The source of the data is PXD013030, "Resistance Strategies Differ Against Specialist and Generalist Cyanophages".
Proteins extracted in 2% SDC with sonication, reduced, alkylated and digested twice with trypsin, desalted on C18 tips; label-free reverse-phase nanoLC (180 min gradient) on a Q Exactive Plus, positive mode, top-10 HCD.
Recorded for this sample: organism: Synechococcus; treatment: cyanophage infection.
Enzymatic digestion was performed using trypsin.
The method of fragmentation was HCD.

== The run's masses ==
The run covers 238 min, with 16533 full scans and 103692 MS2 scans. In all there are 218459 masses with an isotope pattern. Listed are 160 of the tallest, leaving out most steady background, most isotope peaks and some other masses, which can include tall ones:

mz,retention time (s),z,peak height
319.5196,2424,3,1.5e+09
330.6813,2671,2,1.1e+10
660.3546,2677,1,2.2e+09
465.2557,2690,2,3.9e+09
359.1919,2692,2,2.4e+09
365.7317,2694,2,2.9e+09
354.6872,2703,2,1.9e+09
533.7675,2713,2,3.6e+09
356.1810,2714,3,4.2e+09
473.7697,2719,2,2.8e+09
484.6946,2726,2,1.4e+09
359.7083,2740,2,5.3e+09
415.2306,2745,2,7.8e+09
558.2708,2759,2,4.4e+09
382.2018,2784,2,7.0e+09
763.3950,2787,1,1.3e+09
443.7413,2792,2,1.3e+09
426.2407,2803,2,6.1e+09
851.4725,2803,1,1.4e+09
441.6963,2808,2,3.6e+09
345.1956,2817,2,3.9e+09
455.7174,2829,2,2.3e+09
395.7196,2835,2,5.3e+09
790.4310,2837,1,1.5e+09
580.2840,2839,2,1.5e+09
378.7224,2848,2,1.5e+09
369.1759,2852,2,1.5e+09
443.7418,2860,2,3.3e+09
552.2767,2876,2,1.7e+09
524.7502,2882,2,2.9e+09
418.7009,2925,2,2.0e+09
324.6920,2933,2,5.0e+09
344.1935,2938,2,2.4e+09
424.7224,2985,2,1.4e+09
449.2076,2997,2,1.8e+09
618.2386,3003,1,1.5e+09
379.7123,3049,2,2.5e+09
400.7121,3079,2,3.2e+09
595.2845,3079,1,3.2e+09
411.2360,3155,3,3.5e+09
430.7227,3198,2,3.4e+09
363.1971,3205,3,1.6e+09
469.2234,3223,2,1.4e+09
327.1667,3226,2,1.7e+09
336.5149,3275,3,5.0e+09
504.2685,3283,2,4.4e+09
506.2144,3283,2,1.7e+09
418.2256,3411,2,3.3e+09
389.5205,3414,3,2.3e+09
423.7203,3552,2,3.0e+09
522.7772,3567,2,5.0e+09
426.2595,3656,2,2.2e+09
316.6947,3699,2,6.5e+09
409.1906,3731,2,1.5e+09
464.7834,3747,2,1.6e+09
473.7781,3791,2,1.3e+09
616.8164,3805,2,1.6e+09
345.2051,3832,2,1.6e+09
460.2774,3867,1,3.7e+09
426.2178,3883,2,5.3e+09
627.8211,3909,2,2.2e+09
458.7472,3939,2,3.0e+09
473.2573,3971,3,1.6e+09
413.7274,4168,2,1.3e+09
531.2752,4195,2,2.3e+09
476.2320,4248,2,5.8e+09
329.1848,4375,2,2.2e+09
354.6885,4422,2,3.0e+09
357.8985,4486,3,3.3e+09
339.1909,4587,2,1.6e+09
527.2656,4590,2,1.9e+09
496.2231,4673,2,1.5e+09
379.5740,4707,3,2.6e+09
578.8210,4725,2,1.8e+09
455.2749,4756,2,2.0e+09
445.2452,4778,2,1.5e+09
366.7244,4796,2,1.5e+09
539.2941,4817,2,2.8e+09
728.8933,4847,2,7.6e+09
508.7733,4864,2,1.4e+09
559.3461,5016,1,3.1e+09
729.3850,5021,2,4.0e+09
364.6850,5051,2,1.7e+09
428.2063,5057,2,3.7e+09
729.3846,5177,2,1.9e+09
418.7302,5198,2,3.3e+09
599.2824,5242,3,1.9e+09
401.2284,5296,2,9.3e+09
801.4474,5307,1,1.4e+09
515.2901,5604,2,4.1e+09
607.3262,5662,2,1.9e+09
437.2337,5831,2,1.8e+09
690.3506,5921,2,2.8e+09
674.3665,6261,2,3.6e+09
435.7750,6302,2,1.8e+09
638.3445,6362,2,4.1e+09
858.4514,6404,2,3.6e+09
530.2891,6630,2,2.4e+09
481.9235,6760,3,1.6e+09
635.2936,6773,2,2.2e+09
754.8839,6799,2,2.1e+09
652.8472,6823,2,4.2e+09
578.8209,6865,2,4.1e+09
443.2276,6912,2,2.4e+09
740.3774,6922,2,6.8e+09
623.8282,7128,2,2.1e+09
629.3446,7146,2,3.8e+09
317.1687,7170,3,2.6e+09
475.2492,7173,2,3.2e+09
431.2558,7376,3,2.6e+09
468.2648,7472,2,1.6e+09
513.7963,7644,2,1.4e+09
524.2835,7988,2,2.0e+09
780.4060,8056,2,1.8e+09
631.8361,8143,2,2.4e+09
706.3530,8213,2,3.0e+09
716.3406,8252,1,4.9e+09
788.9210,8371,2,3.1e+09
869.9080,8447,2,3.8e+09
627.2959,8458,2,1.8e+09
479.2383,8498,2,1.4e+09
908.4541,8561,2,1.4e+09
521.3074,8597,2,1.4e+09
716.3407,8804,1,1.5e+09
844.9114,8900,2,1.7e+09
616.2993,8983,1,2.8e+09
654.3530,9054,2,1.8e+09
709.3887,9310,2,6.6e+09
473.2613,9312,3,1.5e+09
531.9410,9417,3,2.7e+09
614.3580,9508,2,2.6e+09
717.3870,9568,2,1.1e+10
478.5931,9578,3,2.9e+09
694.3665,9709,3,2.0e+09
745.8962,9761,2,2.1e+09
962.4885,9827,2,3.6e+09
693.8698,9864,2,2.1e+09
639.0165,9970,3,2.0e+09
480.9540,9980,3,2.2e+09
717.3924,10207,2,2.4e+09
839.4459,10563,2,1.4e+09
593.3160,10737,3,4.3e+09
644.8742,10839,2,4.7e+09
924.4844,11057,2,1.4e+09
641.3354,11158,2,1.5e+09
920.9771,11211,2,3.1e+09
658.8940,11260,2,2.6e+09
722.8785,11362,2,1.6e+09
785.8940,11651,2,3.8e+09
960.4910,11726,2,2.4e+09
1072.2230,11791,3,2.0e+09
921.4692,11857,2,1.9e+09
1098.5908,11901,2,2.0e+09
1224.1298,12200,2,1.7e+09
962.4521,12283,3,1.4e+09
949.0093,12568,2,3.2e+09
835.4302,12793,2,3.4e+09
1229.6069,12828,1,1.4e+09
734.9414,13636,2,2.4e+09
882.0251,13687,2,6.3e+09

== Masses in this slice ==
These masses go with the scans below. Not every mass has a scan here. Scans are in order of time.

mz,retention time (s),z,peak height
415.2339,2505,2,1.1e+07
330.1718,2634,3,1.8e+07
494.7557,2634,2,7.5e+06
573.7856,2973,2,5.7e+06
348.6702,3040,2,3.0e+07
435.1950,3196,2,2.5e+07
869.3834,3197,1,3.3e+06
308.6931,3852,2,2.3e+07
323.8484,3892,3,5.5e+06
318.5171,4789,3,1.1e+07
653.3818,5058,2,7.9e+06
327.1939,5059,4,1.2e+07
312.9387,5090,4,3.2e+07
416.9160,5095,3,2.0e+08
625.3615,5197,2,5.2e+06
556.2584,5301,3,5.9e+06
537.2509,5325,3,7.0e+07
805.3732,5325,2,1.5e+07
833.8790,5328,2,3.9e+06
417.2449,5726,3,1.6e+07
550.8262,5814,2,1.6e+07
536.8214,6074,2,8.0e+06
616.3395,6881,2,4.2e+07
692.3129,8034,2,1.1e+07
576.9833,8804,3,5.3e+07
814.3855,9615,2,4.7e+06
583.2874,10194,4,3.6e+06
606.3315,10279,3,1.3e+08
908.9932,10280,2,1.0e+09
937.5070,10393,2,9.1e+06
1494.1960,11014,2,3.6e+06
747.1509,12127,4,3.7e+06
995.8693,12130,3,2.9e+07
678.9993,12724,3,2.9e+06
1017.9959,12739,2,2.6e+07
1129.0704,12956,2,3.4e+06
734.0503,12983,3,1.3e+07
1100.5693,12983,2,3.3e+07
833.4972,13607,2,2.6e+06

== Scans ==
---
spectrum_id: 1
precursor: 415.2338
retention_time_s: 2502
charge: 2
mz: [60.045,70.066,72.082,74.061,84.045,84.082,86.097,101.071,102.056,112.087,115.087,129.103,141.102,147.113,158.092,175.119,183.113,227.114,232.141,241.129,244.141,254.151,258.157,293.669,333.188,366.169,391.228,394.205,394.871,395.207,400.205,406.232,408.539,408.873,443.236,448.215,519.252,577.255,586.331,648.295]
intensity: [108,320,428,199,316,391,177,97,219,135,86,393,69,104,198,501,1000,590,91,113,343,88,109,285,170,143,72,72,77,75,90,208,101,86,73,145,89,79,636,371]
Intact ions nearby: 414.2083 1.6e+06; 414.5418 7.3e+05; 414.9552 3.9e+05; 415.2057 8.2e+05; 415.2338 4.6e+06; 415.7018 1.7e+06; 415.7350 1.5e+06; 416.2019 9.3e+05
Top hit: SRPVAGSR [75%]
Fragment ions: 175.12 y1+, 586.33 y6+, 293.67 y6++, 244.14 b2+, 158.09 y1-NH3+, 227.11 b2-NH3+, 60.05 a1+, 406.23 prec-H2O++, 70.07 imm(P), 72.08 imm(V), 112.09 imm(R-NH3)

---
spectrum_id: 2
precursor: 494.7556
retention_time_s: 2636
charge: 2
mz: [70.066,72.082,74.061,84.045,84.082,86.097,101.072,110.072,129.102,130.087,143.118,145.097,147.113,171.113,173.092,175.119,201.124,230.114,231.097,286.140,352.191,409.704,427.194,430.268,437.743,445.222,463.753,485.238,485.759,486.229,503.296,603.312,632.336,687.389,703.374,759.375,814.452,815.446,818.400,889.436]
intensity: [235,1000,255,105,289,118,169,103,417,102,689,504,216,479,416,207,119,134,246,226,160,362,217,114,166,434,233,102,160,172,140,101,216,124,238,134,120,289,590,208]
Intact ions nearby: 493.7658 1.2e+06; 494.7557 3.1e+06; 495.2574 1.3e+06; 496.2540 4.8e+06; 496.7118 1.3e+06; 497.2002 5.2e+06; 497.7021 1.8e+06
Top hit: VADAEEARK [99%]
Fragment ions: 147.11 y1+, 503.30 y4+, 632.34 y5+, 703.37 y6+, 352.19 y6++, 818.40 y7+, 409.70 y7++, 889.44 y8+, 445.22 y8++, 171.11 b2+, 286.14 b3+, 129.10 y1-H2O+, 130.09 y1-NH3+, 143.12 a2+, 486.23 int(EEAR), 72.08 imm(V), 84.05 imm(E-H2O), 84.08 imm(K-NH3)

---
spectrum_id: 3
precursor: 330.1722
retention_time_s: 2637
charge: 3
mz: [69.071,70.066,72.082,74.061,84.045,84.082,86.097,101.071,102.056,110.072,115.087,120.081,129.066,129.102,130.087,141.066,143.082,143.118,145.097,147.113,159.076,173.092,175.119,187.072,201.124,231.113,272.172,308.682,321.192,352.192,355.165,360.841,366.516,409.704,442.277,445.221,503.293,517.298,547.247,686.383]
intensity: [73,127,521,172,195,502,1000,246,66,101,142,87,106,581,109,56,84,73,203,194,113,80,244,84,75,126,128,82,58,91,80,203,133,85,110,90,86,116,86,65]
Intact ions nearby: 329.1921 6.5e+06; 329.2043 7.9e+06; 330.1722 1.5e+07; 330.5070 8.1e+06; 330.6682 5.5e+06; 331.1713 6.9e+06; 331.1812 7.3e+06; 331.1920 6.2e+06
The same neutral mass as scan 2, in a different charge state and at about the same time. The peaks in common include scan 2's y1+, y4+, y6++, y7++ and y8++.
Top hit: VADAEEARK [90%]
Fragment ions: 147.11 y1+, 74.06 y1++, 503.29 y4+, 352.19 y6++, 409.70 y7++, 445.22 y8++, 129.10 y1-H2O+, 130.09 y1-NH3+, 143.12 a2+, 72.08 imm(V), 84.05 imm(E-H2O), 84.08 imm(K-NH3), 102.06 imm(E)

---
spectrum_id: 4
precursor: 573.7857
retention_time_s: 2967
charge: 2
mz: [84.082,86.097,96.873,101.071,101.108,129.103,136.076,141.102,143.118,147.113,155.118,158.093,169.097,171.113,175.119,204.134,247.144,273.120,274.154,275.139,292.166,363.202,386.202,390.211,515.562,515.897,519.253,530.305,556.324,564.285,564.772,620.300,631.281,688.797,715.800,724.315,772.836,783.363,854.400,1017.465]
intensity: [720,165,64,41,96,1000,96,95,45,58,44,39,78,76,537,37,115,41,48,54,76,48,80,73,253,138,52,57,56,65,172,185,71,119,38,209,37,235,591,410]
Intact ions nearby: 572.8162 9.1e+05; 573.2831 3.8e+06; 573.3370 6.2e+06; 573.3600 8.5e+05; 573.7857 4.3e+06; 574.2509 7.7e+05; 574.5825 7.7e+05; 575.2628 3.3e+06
Top hit: KYAYTESQR picked at isotope +1 [99%]
Fragment ions: 175.12 y1+, 390.21 y3+, 519.25 y4+, 620.30 y5+, 783.36 y6+, 854.40 y7+, 1017.47 y8+, 292.17 b2+, 363.20 b3+, 158.09 y1-NH3+, 274.15 b2-H2O+, 275.14 b2-NH3+, 101.11 a1+, 564.77 prec-NH3++, 84.08 imm(K-NH3), 101.07 imm(Q), 136.08 imm(Y)

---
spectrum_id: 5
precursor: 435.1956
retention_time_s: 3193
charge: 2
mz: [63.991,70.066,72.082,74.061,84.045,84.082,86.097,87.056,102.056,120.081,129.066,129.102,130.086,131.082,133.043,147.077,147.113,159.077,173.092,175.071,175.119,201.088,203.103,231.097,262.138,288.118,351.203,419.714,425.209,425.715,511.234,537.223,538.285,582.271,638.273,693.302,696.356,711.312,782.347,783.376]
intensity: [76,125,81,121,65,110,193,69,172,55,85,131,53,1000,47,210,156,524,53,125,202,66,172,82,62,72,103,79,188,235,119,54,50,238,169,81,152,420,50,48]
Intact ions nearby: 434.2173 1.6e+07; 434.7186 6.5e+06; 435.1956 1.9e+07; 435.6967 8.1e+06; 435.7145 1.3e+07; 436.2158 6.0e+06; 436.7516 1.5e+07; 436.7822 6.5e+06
Top hit: SAEAC(cam)GFK [99%]
Fragment ions: 147.11 y1+, 351.20 y3+, 511.23 y4+, 582.27 y5+, 711.31 y6+, 782.35 y7+, 159.08 b2+, 288.12 b3+, 129.10 y1-H2O+, 130.09 y1-NH3+, 693.30 y6-H2O+, 131.08 a2+, 173.09 int(AE-CO), 201.09 int(AE), 84.05 imm(E-H2O), 84.08 imm(K-NH3), 102.06 imm(E), 120.08 imm(F), 133.04 imm(C(cam))

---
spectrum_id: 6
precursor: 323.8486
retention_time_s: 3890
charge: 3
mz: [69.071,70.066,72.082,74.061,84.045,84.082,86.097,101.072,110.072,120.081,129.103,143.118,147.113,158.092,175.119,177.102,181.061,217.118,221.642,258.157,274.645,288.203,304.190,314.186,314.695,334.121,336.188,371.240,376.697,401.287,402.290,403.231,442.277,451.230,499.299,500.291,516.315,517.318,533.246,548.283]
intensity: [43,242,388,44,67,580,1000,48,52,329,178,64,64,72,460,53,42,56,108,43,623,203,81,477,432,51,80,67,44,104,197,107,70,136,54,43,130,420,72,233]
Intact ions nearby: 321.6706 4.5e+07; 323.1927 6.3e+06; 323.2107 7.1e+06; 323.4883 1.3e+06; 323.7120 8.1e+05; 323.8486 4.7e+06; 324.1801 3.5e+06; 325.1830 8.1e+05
Top hit: INAHVLM(ox)R [90%]
Fragment ions: 175.12 y1+, 336.19 y5++, 158.09 y1-NH3+, 258.16 y2-CH4SO+, 371.24 y3-CH4SO+, 304.19 y5-CH4SO++, 72.08 imm(V), 86.10 imm(L/I), 110.07 imm(H)

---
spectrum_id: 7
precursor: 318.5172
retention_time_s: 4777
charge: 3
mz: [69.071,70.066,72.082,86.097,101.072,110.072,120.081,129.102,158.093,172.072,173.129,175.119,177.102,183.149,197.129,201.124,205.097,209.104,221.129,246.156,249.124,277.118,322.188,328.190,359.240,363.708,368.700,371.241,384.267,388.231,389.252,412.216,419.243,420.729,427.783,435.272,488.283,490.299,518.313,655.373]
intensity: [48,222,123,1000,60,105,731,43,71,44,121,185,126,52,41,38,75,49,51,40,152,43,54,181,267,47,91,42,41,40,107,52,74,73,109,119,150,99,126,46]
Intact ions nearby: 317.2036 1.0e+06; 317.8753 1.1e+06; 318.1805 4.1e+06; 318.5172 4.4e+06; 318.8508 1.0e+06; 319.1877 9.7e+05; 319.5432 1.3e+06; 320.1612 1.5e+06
Top hit: INAHVLMR [99%]
Fragment ions: 175.12 y1+, 419.24 y3+, 518.31 y4+, 655.37 y5+, 328.19 y5++, 363.71 y6++, 420.73 y7++, 158.09 y1-NH3+, 412.22 y7-NH3++, 209.10 int(AH), 72.08 imm(V), 86.10 imm(L/I), 110.07 imm(H)

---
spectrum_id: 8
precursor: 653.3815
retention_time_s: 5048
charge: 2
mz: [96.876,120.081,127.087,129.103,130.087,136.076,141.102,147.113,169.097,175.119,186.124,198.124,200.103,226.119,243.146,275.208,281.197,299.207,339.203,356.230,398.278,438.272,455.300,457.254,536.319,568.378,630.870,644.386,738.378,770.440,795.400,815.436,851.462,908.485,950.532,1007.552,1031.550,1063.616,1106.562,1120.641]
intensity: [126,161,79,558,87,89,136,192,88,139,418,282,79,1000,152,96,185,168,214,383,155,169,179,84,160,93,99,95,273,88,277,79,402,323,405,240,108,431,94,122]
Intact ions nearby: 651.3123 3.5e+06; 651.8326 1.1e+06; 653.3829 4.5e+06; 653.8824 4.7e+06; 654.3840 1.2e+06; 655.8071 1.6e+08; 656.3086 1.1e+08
Top hit: (cam)-GKLVLSDFNKK [45%] or GK(cam)LVLSDFNKK [25%]
Fragment ions (top candidate): 147.11 y1+, 275.21 y2+, 536.32 y4+, 738.38 y6+, 851.46 y7+, 950.53 y8+, 1063.62 y9+, 243.15 b2+, 356.23 b3+, 455.30 b4+, 568.38 b5+, 770.44 b7+, 1031.55 b9+, 129.10 y1-H2O+, 130.09 y1-NH3+, 226.12 b2-NH3+, 339.20 b3-NH3+, 438.27 b4-NH3+, 120.08 imm(F)

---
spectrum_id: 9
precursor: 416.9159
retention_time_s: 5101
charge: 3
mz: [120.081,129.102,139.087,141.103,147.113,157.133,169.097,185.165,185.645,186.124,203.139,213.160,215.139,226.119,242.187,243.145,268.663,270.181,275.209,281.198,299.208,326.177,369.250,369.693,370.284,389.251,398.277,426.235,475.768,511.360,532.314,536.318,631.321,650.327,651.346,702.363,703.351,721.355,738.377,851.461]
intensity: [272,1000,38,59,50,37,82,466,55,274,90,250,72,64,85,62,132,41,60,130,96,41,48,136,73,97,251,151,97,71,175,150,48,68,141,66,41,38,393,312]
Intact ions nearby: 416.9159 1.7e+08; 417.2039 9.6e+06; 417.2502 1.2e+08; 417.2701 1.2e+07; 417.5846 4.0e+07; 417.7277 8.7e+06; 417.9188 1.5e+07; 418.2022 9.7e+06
Top hit: GKLVLSDFNKK [99%]
Fragment ions: 147.11 y1+, 275.21 y2+, 389.25 y3+, 536.32 y4+, 268.66 y4++, 651.35 y5+, 326.18 y5++, 738.38 y6+, 369.69 y6++, 851.46 y7+, 426.24 y7++, 475.77 y8++, 532.31 y9++, 186.12 b2+, 299.21 b3+, 398.28 b4+, 511.36 b5+, 129.10 y1-H2O+, 721.36 y6-NH3+, 169.10 b2-NH3+, 281.20 b3-H2O+, 141.10 b3-H2O++, 370.28 a4+, 185.17 int(LV-CO), 213.16 int(LV), 242.19 int(KL), 243.15 int(NK), 120.08 imm(F)

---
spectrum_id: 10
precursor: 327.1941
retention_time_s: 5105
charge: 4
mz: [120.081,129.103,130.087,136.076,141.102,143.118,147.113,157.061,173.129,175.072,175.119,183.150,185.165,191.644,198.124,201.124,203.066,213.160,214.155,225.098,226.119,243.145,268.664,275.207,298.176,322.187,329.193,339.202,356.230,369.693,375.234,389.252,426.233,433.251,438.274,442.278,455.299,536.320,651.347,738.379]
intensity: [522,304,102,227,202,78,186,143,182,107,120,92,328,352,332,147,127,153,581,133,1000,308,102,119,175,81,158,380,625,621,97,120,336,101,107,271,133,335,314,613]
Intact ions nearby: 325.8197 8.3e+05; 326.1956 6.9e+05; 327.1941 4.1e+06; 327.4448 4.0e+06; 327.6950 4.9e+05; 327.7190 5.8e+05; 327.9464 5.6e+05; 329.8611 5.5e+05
Against scan 9, the neutral mass is about 57.02 Da heavier. Recurring here: scan 9's y2+, y3+, y4+, y4++, y5+, y6+, y6++ and y7++. Moved by the same mass: scan 9's b2+ to 243.15, b3+ to 356.23, b4+ to 455.30.
Top hit: (cam)-GKLVLSDFNKK [55%] or GK(cam)LVLSDFNKK [20%]
Fragment ions (top candidate): 147.11 y1+, 275.21 y2+, 389.25 y3+, 536.32 y4+, 268.66 y4++, 651.35 y5+, 738.38 y6+, 369.69 y6++, 426.23 y7++, 243.15 b2+, 356.23 b3+, 455.30 b4+, 129.10 y1-H2O+, 130.09 y1-NH3+, 226.12 b2-NH3+, 339.20 b3-NH3+, 438.27 b4-NH3+, 173.13 int(LS-CO), 175.07 int(SD-CO), 185.17 int(LV-CO), 201.12 int(LS), 203.07 int(SD), 213.16 int(LV), 120.08 imm(F)

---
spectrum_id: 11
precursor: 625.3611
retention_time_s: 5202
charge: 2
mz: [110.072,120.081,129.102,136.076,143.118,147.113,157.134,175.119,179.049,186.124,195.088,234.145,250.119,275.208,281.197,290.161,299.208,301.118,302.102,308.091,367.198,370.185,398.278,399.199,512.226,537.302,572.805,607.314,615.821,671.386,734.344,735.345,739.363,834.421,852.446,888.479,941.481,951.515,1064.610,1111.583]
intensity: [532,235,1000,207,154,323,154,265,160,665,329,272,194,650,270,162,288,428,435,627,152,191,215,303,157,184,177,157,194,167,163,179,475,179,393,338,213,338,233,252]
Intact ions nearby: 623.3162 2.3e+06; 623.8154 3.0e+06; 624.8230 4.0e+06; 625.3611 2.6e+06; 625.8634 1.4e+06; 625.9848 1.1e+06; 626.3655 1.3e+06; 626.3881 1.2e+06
Against scan 9, this peptide measures about 0.98 Da heavier. Shared peaks include that scan's b2+, b3+, b4+, y1+ and y2+. Moved by the same mass, divided by the ion's charge: that scan's y4+ to 537.30, y6+ to 739.36, y6++ to 370.19, y7+ to 852.45.
Top hit: GKLVLSDFN(deam)KK [98%]
Fragment ions: 147.11 y1+, 275.21 y2+, 537.30 y4+, 739.36 y6+, 370.19 y6++, 852.45 y7+, 951.52 y8+, 186.12 b2+, 299.21 b3+, 398.28 b4+, 129.10 y1-H2O+, 281.20 b3-H2O+, 120.08 imm(F)

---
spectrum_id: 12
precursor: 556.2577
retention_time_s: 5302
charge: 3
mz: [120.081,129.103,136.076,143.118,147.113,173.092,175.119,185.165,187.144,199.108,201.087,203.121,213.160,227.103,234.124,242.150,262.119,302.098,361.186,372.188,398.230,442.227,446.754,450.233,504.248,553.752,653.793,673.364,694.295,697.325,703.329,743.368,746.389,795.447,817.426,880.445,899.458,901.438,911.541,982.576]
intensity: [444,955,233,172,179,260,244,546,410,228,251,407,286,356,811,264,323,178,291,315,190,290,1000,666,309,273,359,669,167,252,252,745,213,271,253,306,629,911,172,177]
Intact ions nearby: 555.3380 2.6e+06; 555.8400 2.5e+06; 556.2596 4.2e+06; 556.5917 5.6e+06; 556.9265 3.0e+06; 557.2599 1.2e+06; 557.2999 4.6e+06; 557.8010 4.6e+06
Top hit: NFVAEC(cam)EAGK(cam)PEMK [40%]
Fragment ions: 147.11 y1+, 504.25 y4+, 746.39 y6+, 817.43 y7+, 553.75 y9++, 653.79 y11++, 703.33 y12++, 262.12 b2+, 361.19 b3+, 129.10 y1-H2O+, 234.12 a2+, 120.08 imm(F)

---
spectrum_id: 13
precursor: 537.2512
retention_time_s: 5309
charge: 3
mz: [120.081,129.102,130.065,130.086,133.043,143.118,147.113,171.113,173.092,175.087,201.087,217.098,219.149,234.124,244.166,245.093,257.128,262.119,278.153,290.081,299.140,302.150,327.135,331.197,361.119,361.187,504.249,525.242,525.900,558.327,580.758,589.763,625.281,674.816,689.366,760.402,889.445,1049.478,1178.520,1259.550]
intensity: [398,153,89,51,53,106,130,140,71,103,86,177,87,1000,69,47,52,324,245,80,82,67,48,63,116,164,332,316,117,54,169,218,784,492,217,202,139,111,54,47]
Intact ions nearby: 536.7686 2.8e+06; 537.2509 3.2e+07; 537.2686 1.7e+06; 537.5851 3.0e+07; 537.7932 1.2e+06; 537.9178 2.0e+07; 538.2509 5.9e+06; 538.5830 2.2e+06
Top hit: NFVAEC(cam)EAGKPEMK [99%]
Fragment ions: 147.11 y1+, 278.15 y2+, 504.25 y4+, 689.37 y6+, 760.40 y7+, 889.45 y8+, 1049.48 y9+, 525.24 y9++, 1178.52 y10+, 589.76 y10++, 625.28 y11++, 674.82 y12++, 262.12 b2+, 361.19 b3+, 129.10 y1-H2O+, 130.09 y1-NH3+, 580.76 y10-H2O++, 245.09 b2-NH3+, 234.12 a2+, 143.12 int(VA-CO), 171.11 int(VA), 173.09 int(AE-CO), 201.09 int(AE), 290.08 int(EC(cam)), 361.12 int(AEC(cam)), 120.08 imm(F), 133.04 imm(C(cam))

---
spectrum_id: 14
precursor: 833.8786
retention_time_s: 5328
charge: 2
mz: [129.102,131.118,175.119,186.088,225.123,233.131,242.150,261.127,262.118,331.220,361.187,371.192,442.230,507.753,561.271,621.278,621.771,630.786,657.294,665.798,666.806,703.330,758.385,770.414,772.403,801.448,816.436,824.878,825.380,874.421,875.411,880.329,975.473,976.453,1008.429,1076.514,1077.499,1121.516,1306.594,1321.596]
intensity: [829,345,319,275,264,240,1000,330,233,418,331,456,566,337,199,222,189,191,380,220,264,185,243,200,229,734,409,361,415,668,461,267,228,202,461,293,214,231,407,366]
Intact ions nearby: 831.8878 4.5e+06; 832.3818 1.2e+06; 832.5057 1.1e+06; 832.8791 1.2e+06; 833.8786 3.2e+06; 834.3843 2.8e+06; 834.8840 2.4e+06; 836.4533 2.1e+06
Top hit: NFVAEC(cam)EAGKPEM(cam)K [25%] or NFVAEC(cam)EAGK(cam)PEMK [10%] or NFVAEC(cam)EAGKPE(cam)MK [5%]
Fragment ions (top candidate): 1306.59 y11+, 703.33 y12++, 262.12 b2+, 361.19 b3+, 561.27 b5+, 666.81 b12++, 129.10 y1-H2O+, 824.88 prec-H2O++, 825.38 prec-NH3++

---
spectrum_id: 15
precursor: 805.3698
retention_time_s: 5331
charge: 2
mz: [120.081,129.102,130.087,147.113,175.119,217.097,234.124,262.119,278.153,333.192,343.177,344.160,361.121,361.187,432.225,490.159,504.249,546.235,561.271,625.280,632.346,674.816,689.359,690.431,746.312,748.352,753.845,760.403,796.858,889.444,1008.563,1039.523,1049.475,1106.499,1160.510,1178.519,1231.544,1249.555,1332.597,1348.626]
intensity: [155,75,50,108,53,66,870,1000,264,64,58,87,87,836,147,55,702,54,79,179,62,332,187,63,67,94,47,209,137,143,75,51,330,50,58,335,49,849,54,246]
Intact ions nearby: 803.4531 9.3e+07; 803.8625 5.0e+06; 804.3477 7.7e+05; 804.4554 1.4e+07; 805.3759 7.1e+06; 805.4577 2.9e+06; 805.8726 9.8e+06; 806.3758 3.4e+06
The same neutral mass as scan 13, in a different charge state and at about the same time. Shared peaks include scan 13's y2+, y4+, y7+, y8+, y9+, y10+, y11++ and y12++.
Top hit: NFVAEC(cam)EAGKPEMK [99%]
Fragment ions: 147.11 y1+, 278.15 y2+, 504.25 y4+, 632.35 y5+, 760.40 y7+, 889.44 y8+, 1049.48 y9+, 1178.52 y10+, 1249.56 y11+, 625.28 y11++, 1348.63 y12+, 674.82 y12++, 748.35 y13++, 262.12 b2+, 361.19 b3+, 432.23 b4+, 561.27 b5+, 1106.50 b10+, 1332.60 b12+, 129.10 y1-H2O+, 130.09 y1-NH3+, 1160.51 y10-H2O+, 1231.54 y11-H2O+, 343.18 b3-H2O+, 344.16 b3-NH3+, 234.12 a2+, 333.19 a3+, 796.86 prec-NH3++, 490.16 int(AEC(cam)E), 120.08 imm(F)

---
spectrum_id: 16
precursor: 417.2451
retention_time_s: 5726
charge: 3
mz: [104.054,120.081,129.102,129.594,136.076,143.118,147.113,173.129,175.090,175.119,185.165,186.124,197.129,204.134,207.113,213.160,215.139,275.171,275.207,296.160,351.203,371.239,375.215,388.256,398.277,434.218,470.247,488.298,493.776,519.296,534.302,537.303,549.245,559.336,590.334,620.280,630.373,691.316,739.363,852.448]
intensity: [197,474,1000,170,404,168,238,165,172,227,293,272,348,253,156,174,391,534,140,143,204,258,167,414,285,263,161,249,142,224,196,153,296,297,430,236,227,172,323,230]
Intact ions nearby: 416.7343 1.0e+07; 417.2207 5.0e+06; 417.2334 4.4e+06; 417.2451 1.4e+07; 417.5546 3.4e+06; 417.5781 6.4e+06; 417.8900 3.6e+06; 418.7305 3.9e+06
Same neutral mass as scan 11, in a different charge state, but 9 min later. The peaks in common include scan 11's b2+, b4+, y1+, y2+, y4+, y6+ and y7+.
Top hit: GKLVLSDFN(deam)KK [95%]
Fragment ions: 147.11 y1+, 275.21 y2+, 537.30 y4+, 739.36 y6+, 852.45 y7+, 186.12 b2+, 398.28 b4+, 129.10 y1-H2O+, 129.59 y2-NH3++, 519.30 y4-H2O+, 120.08 imm(F)

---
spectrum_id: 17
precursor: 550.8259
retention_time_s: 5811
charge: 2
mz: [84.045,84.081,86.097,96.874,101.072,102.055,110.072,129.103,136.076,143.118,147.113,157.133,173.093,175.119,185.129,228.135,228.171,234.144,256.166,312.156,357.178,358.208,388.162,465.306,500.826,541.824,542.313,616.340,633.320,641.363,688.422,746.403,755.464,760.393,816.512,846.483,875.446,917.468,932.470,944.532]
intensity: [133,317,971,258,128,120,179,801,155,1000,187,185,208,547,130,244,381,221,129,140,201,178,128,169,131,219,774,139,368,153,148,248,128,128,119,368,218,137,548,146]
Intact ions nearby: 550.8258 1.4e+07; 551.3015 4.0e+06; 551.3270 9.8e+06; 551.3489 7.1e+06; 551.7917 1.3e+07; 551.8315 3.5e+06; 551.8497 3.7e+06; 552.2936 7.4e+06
Top hit: REILEVVSR [90%]
Fragment ions: 175.12 y1+, 944.53 y8+, 641.36 b5+, 541.82 prec-H2O++, 542.31 prec-NH3++, 84.05 imm(E-H2O), 86.10 imm(L/I), 102.06 imm(E)

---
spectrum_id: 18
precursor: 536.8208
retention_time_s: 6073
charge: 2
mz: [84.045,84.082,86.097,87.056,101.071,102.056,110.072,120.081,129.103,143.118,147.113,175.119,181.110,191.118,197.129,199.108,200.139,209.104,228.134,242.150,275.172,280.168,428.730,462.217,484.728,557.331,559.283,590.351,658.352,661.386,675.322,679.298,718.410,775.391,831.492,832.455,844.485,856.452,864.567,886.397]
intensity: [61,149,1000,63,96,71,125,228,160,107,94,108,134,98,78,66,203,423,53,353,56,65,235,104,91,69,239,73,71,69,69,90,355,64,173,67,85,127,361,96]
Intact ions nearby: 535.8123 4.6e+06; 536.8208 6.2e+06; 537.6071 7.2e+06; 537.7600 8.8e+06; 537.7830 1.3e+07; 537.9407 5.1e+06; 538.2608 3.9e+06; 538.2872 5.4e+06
Top hit: GAIIGAGSVVTK [90%]
Fragment ions: 147.11 y1+, 590.35 y6+, 661.39 y7+, 718.41 y8+, 831.49 y9+, 242.15 b3+, 129.10 y1-H2O+, 101.07 a2+, 84.08 imm(K-NH3), 86.10 imm(L/I)

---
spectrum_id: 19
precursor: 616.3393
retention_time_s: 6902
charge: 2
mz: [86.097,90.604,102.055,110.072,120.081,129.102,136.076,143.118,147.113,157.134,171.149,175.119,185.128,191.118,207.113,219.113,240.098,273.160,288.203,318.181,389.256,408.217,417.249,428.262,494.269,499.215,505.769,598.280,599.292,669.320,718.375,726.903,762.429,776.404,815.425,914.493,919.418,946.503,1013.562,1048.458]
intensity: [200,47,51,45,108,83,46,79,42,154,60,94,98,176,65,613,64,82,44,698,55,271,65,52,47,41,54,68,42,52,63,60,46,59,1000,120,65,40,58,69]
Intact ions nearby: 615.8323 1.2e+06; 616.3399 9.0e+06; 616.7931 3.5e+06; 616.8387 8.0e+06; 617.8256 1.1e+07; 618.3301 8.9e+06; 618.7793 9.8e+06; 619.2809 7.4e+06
Top hit: AFVVPGSEQVAK [90%]
Fragment ions: 147.11 y1+, 718.38 y7+, 815.43 y8+, 408.22 y8++, 914.49 y9+, 1013.56 y10+, 219.11 b2+, 318.18 b3+, 417.25 b4+, 129.10 y1-H2O+, 191.12 a2+, 389.26 a4+, 499.22 int(PGSEQ), 598.28 int(PGSEQV), 102.06 imm(E), 120.08 imm(F)

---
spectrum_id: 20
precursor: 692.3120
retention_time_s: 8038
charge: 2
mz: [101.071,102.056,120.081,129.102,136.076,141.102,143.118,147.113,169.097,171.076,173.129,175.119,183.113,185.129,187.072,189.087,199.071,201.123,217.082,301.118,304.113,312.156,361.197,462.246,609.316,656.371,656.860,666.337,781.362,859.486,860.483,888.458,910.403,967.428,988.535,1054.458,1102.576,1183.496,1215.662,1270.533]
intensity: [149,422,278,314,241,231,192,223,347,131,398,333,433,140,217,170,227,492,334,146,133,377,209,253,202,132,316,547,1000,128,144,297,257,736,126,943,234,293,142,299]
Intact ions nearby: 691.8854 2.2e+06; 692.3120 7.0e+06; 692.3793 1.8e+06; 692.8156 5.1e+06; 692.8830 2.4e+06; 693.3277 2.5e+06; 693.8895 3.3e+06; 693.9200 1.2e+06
Top hit: LSESGEN(deam)GFTWR [99%]
Fragment ions: 175.12 y1+, 361.20 y2+, 462.25 y3+, 609.32 y4+, 666.34 y5+, 781.36 y6+, 910.40 y7+, 967.43 y8+, 1054.46 y9+, 1183.50 y10+, 1270.53 y11+, 201.12 b2+, 183.11 b2-H2O+, 312.16 b3-H2O+, 173.13 a2+, 187.07 int(GE), 189.09 int(SE-CO), 199.07 int(SE-H2O), 217.08 int(SE), 304.11 int(SES), 102.06 imm(E), 120.08 imm(F)

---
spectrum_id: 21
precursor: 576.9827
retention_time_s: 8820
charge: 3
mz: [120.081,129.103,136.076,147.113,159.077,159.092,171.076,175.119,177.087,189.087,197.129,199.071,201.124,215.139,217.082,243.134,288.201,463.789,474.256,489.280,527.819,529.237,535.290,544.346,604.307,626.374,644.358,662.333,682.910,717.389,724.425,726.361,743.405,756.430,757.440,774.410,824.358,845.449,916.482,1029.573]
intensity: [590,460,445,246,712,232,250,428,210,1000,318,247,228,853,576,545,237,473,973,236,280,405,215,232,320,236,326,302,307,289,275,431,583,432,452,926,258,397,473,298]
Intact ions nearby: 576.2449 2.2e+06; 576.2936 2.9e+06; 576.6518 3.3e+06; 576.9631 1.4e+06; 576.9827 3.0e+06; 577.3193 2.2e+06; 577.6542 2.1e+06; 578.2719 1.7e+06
Top hit: RAGDEPITLGSINDLR picked at isotope +2 [75%]
Fragment ions: 175.12 y1+, 288.20 y2+, 717.39 y6+, 774.41 y7+, 529.24 b5+

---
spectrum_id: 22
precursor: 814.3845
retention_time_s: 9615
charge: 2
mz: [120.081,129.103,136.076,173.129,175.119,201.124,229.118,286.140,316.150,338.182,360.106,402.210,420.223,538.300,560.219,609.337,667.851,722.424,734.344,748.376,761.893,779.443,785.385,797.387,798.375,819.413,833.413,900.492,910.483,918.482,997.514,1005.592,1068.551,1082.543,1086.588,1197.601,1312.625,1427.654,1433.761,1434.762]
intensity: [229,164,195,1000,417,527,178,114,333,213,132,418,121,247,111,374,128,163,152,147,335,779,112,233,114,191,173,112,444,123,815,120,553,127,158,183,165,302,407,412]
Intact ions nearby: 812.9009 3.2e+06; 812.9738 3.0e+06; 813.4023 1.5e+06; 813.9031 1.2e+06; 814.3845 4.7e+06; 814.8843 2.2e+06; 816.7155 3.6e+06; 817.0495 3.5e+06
Top hit: SLDDEASMGLATVYR [99%]
Fragment ions: 175.12 y1+, 338.18 y2+, 538.30 y4+, 609.34 y5+, 722.42 y6+, 779.44 y7+, 910.48 y8+, 997.51 y9+, 1068.55 y10+, 1197.60 y11+, 1312.63 y12+, 1427.65 y13+, 201.12 b2+, 316.15 b3+, 560.22 b5+, 420.22 y3-NH3+, 173.13 a2+, 229.12 int(LD), 360.11 int(DDE), 136.08 imm(Y)

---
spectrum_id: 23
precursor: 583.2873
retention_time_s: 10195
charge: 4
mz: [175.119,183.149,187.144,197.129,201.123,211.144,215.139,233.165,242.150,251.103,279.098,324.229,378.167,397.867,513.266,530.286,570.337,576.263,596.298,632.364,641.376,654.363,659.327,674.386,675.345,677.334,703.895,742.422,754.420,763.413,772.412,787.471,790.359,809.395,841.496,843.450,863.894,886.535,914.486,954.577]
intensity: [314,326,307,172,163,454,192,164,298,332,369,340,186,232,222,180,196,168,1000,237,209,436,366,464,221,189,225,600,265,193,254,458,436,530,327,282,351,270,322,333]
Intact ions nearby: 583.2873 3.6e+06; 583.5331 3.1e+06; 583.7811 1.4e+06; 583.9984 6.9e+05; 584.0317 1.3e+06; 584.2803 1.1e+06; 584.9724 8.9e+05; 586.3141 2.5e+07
Top hit: GALFTLFGSEDPHVPAEDRDR picked at isotope +1 [90%]
Fragment ions: 175.12 y1+, 596.30 y10++, 397.87 y10+++, 790.36 y14++, 863.89 y15++, 576.26 y15+++, 242.15 b3+

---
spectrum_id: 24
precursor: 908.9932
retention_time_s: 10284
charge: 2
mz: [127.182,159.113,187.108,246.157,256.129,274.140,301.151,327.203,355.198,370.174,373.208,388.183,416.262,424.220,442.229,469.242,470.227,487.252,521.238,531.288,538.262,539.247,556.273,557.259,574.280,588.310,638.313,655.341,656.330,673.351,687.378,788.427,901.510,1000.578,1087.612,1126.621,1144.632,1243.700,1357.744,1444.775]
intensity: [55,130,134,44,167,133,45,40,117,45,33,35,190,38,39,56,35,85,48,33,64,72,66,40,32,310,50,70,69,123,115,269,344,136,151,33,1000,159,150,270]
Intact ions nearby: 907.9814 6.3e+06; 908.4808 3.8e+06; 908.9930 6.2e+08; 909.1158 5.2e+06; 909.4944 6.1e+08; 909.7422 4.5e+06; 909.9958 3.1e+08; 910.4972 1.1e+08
Top hit: SVSVSNVGSVLTVGDGIAR [99%]
Fragment ions: 246.16 y2+, 416.26 y4+, 531.29 y5+, 588.31 y6+, 687.38 y7+, 788.43 y8+, 901.51 y9+, 1000.58 y10+, 1087.61 y11+, 1144.63 y12+, 1243.70 y13+, 1357.74 y14+, 1444.78 y15+, 187.11 b2+, 274.14 b3+, 373.21 b4+, 574.28 b6+, 673.35 b7+, 1126.62 y12-H2O+, 256.13 b3-H2O+, 355.20 b4-H2O+, 442.23 b5-H2O+, 556.27 b6-H2O+, 557.26 b6-NH3+, 655.34 b7-H2O+, 656.33 b7-NH3+, 159.11 a2+, 301.15 int(VSN), 388.18 int(SVSN)

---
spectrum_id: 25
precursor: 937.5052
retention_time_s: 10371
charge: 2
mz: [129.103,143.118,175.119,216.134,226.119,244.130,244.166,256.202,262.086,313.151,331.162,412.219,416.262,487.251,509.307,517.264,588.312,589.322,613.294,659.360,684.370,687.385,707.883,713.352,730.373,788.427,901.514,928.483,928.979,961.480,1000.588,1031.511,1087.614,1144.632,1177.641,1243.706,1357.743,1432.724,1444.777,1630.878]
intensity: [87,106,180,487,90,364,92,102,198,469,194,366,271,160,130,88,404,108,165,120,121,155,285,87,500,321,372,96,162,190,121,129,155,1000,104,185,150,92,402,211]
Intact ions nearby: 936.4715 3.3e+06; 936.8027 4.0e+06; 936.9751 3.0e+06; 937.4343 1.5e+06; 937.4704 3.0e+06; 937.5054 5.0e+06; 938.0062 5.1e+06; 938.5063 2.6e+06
Against scan 24, the neutral mass is about 57.02 Da heavier. The peaks in common include that scan's y8+, y9+, y10+, y11+, y12+, y13+, y14+ and y15+. Shifted by that mass: that scan's b2+ to 244.13, b3+ to 331.16, b7+ to 730.37.
Top hit: (cam)-SVSVSNVGSVLTVGDGIAR [65%]
Fragment ions: 175.12 y1+, 416.26 y4+, 588.31 y6+, 687.39 y7+, 788.43 y8+, 901.51 y9+, 1000.59 y10+, 1087.61 y11+, 1144.63 y12+, 1243.71 y13+, 1357.74 y14+, 1444.78 y15+, 1630.88 y17+, 244.13 b2+, 331.16 b3+, 517.26 b5+, 730.37 b7+, 226.12 b2-H2O+, 313.15 b3-H2O+, 412.22 b4-H2O+, 613.29 b6-H2O+, 713.35 b7-NH3+, 216.13 a2+

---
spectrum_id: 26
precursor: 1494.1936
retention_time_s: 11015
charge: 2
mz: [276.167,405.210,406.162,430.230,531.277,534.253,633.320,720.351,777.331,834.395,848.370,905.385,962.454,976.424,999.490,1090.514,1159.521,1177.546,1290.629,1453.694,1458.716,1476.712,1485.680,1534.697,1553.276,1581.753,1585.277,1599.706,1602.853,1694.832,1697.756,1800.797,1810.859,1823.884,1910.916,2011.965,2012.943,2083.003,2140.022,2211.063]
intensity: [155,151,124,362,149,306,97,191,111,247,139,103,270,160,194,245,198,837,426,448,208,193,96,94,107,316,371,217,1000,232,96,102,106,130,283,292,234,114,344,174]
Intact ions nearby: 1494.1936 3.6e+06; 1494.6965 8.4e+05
Top hit: FEELEEAGATSELQYLSQQNSVEETR [99%]
Fragment ions: 276.17 y2+, 405.21 y3+, 534.25 y4+, 633.32 y5+, 720.35 y6+, 834.40 y7+, 962.45 y8+, 1090.51 y9+, 1177.55 y10+, 1290.63 y11+, 1453.69 y12+, 1581.75 y13+, 1694.83 y14+, 1823.88 y15+, 1910.92 y16+, 2011.97 y17+, 2083.00 y18+, 2140.02 y19+, 2211.06 y20+, 406.16 b3+, 777.33 b6+, 848.37 b7+, 905.39 b8+, 976.42 b9+, 1534.70 b14+, 1697.76 b15+, 1810.86 b16+, 1485.68 prec-NH3++

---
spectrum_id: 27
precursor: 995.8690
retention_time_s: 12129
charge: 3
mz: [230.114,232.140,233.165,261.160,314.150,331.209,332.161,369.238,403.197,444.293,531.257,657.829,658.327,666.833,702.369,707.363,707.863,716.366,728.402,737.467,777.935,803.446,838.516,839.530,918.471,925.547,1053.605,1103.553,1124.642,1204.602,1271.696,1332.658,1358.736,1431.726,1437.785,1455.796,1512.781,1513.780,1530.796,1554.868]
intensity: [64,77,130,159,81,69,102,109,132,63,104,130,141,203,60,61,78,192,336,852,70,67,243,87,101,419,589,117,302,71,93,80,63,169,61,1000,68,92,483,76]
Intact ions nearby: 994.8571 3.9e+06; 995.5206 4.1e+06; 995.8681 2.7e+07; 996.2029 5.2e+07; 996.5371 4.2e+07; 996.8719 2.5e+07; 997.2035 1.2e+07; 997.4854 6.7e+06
Top hit: LFLDKWDGQTQVVPSFAGASTPPVIVGR [99%]
Fragment ions: 232.14 y2+, 331.21 y3+, 444.29 y4+, 737.47 y7+, 369.24 y7++, 838.52 y8+, 925.55 y9+, 1053.61 y11+, 1124.64 y12+, 1358.74 y14+, 1455.80 y15+, 728.40 y15++, 1554.87 y16+, 777.94 y16++, 261.16 b2+, 803.45 b6+, 918.47 b7+, 1103.55 b9+, 1204.60 b10+, 1332.66 b11+, 666.83 b11++, 1431.73 b12+, 716.37 b12++, 1530.80 b13+, 1437.79 y15-H2O+, 657.83 b11-H2O++, 707.36 b12-H2O++, 1512.78 b13-H2O+, 1513.78 b13-NH3+, 233.17 a2+, 230.11 int(QT), 314.15 int(PSF-H2O), 332.16 int(PSF), 403.20 int(PSFA), 531.26 int(PSFAGA), 658.33 b11-H2O++ 13C, 707.86 b12-H2O++ 13C

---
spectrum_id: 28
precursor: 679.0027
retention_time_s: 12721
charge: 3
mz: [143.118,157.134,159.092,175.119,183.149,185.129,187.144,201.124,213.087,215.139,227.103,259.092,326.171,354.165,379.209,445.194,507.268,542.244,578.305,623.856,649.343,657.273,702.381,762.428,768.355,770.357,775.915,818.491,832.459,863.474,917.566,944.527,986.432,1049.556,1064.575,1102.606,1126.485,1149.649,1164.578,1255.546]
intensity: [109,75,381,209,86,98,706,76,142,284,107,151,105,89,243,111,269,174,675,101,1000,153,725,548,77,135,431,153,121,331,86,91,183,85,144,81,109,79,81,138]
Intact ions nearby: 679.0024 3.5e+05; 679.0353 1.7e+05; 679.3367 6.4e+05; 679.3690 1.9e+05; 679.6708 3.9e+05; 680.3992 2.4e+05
Top hit: TLDDPDLTDWTLAAQGFR [90%]
Fragment ions: 175.12 y1+, 379.21 y3+, 507.27 y4+, 578.31 y5+, 649.34 y6+, 762.43 y7+, 863.47 y8+, 1049.56 y9+, 1164.58 y10+, 215.14 b2+, 445.19 b4+, 542.24 b5+, 657.27 b6+, 770.36 b7+, 986.43 b9+, 1255.55 b11-H2O+, 187.14 a2+, 157.13 int(LA-CO), 185.13 int(LA), 213.09 int(DP), 326.17 int(PDL), 159.09 imm(W)

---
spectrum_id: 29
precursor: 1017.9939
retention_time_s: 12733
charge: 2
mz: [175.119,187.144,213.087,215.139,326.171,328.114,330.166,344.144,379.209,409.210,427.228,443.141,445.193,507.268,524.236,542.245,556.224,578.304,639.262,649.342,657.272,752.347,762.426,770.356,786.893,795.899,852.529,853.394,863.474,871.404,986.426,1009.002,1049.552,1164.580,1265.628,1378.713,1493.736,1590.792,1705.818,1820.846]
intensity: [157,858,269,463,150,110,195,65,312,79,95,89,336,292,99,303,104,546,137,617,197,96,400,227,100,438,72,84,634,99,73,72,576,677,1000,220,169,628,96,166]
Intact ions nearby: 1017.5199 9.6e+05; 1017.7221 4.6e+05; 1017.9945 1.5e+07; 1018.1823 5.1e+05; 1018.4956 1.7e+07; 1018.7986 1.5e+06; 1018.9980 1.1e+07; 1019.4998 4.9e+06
The same neutral mass as scan 28, in a different charge state and at about the same time. The peaks in common include that scan's y3+, y4+, y5+, y6+, y7+, y8+, y9+ and y10+.
Top hit: TLDDPDLTDWTLAAQGFR [99%]
Fragment ions: 175.12 y1+, 379.21 y3+, 507.27 y4+, 578.30 y5+, 649.34 y6+, 762.43 y7+, 863.47 y8+, 1049.55 y9+, 1164.58 y10+, 1265.63 y11+, 1378.71 y12+, 1493.74 y13+, 1590.79 y14+, 795.90 y14++, 1705.82 y15+, 1820.85 y16+, 215.14 b2+, 330.17 b3+, 445.19 b4+, 542.25 b5+, 657.27 b6+, 770.36 b7+, 871.40 b8+, 986.43 b9+, 786.89 y14-H2O++, 524.24 b5-H2O+, 639.26 b6-H2O+, 752.35 b7-H2O+, 853.39 b8-H2O+, 187.14 a2+, 213.09 int(DP), 326.17 int(PDL), 328.11 int(DDP), 344.14 int(LDD), 443.14 int(DDPD)

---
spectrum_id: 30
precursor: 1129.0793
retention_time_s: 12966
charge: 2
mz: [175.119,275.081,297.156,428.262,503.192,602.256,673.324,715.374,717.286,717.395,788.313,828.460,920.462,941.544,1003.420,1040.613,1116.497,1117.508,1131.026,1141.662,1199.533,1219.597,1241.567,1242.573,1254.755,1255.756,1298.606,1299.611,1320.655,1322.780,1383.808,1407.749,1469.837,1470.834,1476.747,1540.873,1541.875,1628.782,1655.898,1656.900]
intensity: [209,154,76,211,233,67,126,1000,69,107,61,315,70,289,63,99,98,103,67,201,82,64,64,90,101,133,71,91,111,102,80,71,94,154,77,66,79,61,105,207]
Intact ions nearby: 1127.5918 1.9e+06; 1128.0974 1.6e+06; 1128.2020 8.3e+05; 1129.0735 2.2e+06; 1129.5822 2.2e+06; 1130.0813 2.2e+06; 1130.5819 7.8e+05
Top hit: (cam)-GC(cam)LDVDASQLTVLLPQSLDR [85%]
Fragment ions: 175.12 y1+, 715.37 y6+, 828.46 y7+, 941.54 y8+, 1040.61 y9+, 1141.66 y10+, 1254.76 y11+, 1469.84 y13+, 1540.87 y14+, 1655.90 y15+, 275.08 b2+, 503.19 b4+, 602.26 b5+, 717.29 b6+, 1003.42 b9+, 1116.50 b10+, 1199.53 b11-H2O+, 1298.61 b12-H2O+, 1117.51 b10+ 13C, 1255.76 y11+ 13C, 1299.61 b12-H2O+ 13C, 1470.83 y13+ 13C, 1541.88 y14+ 13C, 1656.90 y15+ 13C

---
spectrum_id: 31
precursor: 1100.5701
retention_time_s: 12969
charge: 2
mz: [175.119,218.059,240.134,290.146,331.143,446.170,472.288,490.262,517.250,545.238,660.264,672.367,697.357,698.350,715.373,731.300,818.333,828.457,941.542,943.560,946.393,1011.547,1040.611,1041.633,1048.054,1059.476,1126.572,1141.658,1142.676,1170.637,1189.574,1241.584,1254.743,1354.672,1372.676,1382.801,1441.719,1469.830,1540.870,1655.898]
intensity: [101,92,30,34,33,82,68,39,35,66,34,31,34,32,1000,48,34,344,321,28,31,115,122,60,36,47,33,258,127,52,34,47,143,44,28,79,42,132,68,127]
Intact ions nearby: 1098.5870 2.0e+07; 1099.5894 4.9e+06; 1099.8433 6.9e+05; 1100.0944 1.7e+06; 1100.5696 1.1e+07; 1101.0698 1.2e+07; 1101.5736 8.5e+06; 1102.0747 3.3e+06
Compared with scan 30, this peptide measures about 57.02 Da lighter. Recurring here: that scan's y7+, y8+, y9+, y10+, y11+, y13+, y14+ and y15+. Moved by the same mass: that scan's b2+ to 218.06, b4+ to 446.17, b5+ to 545.24, b6+ to 660.26, b9+ to 946.39.
Top hit: GC(cam)LDVDASQLTVLLPQSLDR [99%]
Fragment ions: 175.12 y1+, 290.15 y2+, 490.26 y4+, 715.37 y6+, 828.46 y7+, 941.54 y8+, 1040.61 y9+, 1141.66 y10+, 1254.74 y11+, 1382.80 y12+, 1469.83 y13+, 1540.87 y14+, 1655.90 y15+, 218.06 b2+, 331.14 b3+, 446.17 b4+, 545.24 b5+, 660.26 b6+, 731.30 b7+, 818.33 b8+, 946.39 b9+, 1059.48 b10+, 1372.68 b13+, 697.36 y6-H2O+, 698.35 y6-NH3+, 1241.58 b12-H2O+, 1354.67 b13-H2O+

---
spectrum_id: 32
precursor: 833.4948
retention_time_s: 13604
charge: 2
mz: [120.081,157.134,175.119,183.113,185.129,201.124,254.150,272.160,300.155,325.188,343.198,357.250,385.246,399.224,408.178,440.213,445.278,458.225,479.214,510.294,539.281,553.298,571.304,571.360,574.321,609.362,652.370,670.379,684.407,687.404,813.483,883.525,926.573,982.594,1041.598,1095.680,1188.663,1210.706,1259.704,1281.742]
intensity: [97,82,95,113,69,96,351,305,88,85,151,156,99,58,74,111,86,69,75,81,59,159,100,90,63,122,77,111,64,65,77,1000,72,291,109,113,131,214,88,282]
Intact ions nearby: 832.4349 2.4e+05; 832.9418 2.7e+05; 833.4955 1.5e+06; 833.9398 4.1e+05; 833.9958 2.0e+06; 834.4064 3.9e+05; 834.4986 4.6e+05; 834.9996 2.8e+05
Top hit: ISAIADLVPVLEAVQK [99%]
Fragment ions: 445.28 y4+, 574.32 y5+, 687.40 y6+, 883.53 y8+, 982.59 y9+, 1095.68 y10+, 1210.71 y11+, 1281.74 y12+, 201.12 b2+, 272.16 b3+, 385.25 b4+, 571.30 b6+, 670.38 y6-NH3+, 183.11 b2-H2O+, 254.15 b3-H2O+, 553.30 b6-H2O+, 357.25 a4+, 157.13 int(AI-CO), 185.13 int(AI), 300.16 int(IAD), 343.20 int(SAIA), 399.22 int(ADLV), 510.29 int(PVLEA), 609.36 int(PVLEAV)

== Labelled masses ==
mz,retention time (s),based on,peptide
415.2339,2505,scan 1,SRPVAGSR (uncertain)
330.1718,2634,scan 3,VADAEEARK
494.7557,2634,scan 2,VADAEEARK
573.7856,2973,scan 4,KYAYTESQR picked at isotope +1
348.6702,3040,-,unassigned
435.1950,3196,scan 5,SAEAC(cam)GFK
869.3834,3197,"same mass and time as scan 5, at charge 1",SAEAC(cam)GFK
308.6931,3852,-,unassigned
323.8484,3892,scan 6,INAHVLM(ox)R
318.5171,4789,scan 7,INAHVLMR
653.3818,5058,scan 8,(cam)-GKLVLSDFNKK (only a guess)
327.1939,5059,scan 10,(cam)-GKLVLSDFNKK (uncertain)
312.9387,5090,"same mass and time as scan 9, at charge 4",GKLVLSDFNKK
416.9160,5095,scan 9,GKLVLSDFNKK
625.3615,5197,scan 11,GKLVLSDFN(deam)KK
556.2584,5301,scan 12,NFVAEC(cam)EAGK(cam)PEMK (only a guess)
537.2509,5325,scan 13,NFVAEC(cam)EAGKPEMK
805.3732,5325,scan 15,NFVAEC(cam)EAGKPEMK
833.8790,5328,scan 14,NFVAEC(cam)EAGKPEM(cam)K (only a guess)
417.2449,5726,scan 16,GKLVLSDFN(deam)KK
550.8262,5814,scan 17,REILEVVSR
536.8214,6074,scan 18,GAIIGAGSVVTK
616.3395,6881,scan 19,AFVVPGSEQVAK
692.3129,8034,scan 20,LSESGEN(deam)GFTWR
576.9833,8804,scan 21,RAGDEPITLGSINDLR picked at isotope +2 (uncertain)
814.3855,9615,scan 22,SLDDEASMGLATVYR
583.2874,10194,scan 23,GALFTLFGSEDPHVPAEDRDR picked at isotope +1
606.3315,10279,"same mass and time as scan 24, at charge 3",SVSVSNVGSVLTVGDGIAR
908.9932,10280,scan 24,SVSVSNVGSVLTVGDGIAR
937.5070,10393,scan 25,(cam)-SVSVSNVGSVLTVGDGIAR (uncertain)
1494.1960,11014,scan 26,FEELEEAGATSELQYLSQQNSVEETR
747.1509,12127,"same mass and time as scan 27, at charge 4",LFLDKWDGQTQVVPSFAGASTPPVIVGR
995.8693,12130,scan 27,LFLDKWDGQTQVVPSFAGASTPPVIVGR
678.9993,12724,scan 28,TLDDPDLTDWTLAAQGFR
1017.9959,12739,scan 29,TLDDPDLTDWTLAAQGFR
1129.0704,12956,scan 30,(cam)-GC(cam)LDVDASQLTVLLPQSLDR
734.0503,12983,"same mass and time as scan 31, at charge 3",GC(cam)LDVDASQLTVLLPQSLDR
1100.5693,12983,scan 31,GC(cam)LDVDASQLTVLLPQSLDR
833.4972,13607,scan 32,ISAIADLVPVLEAVQK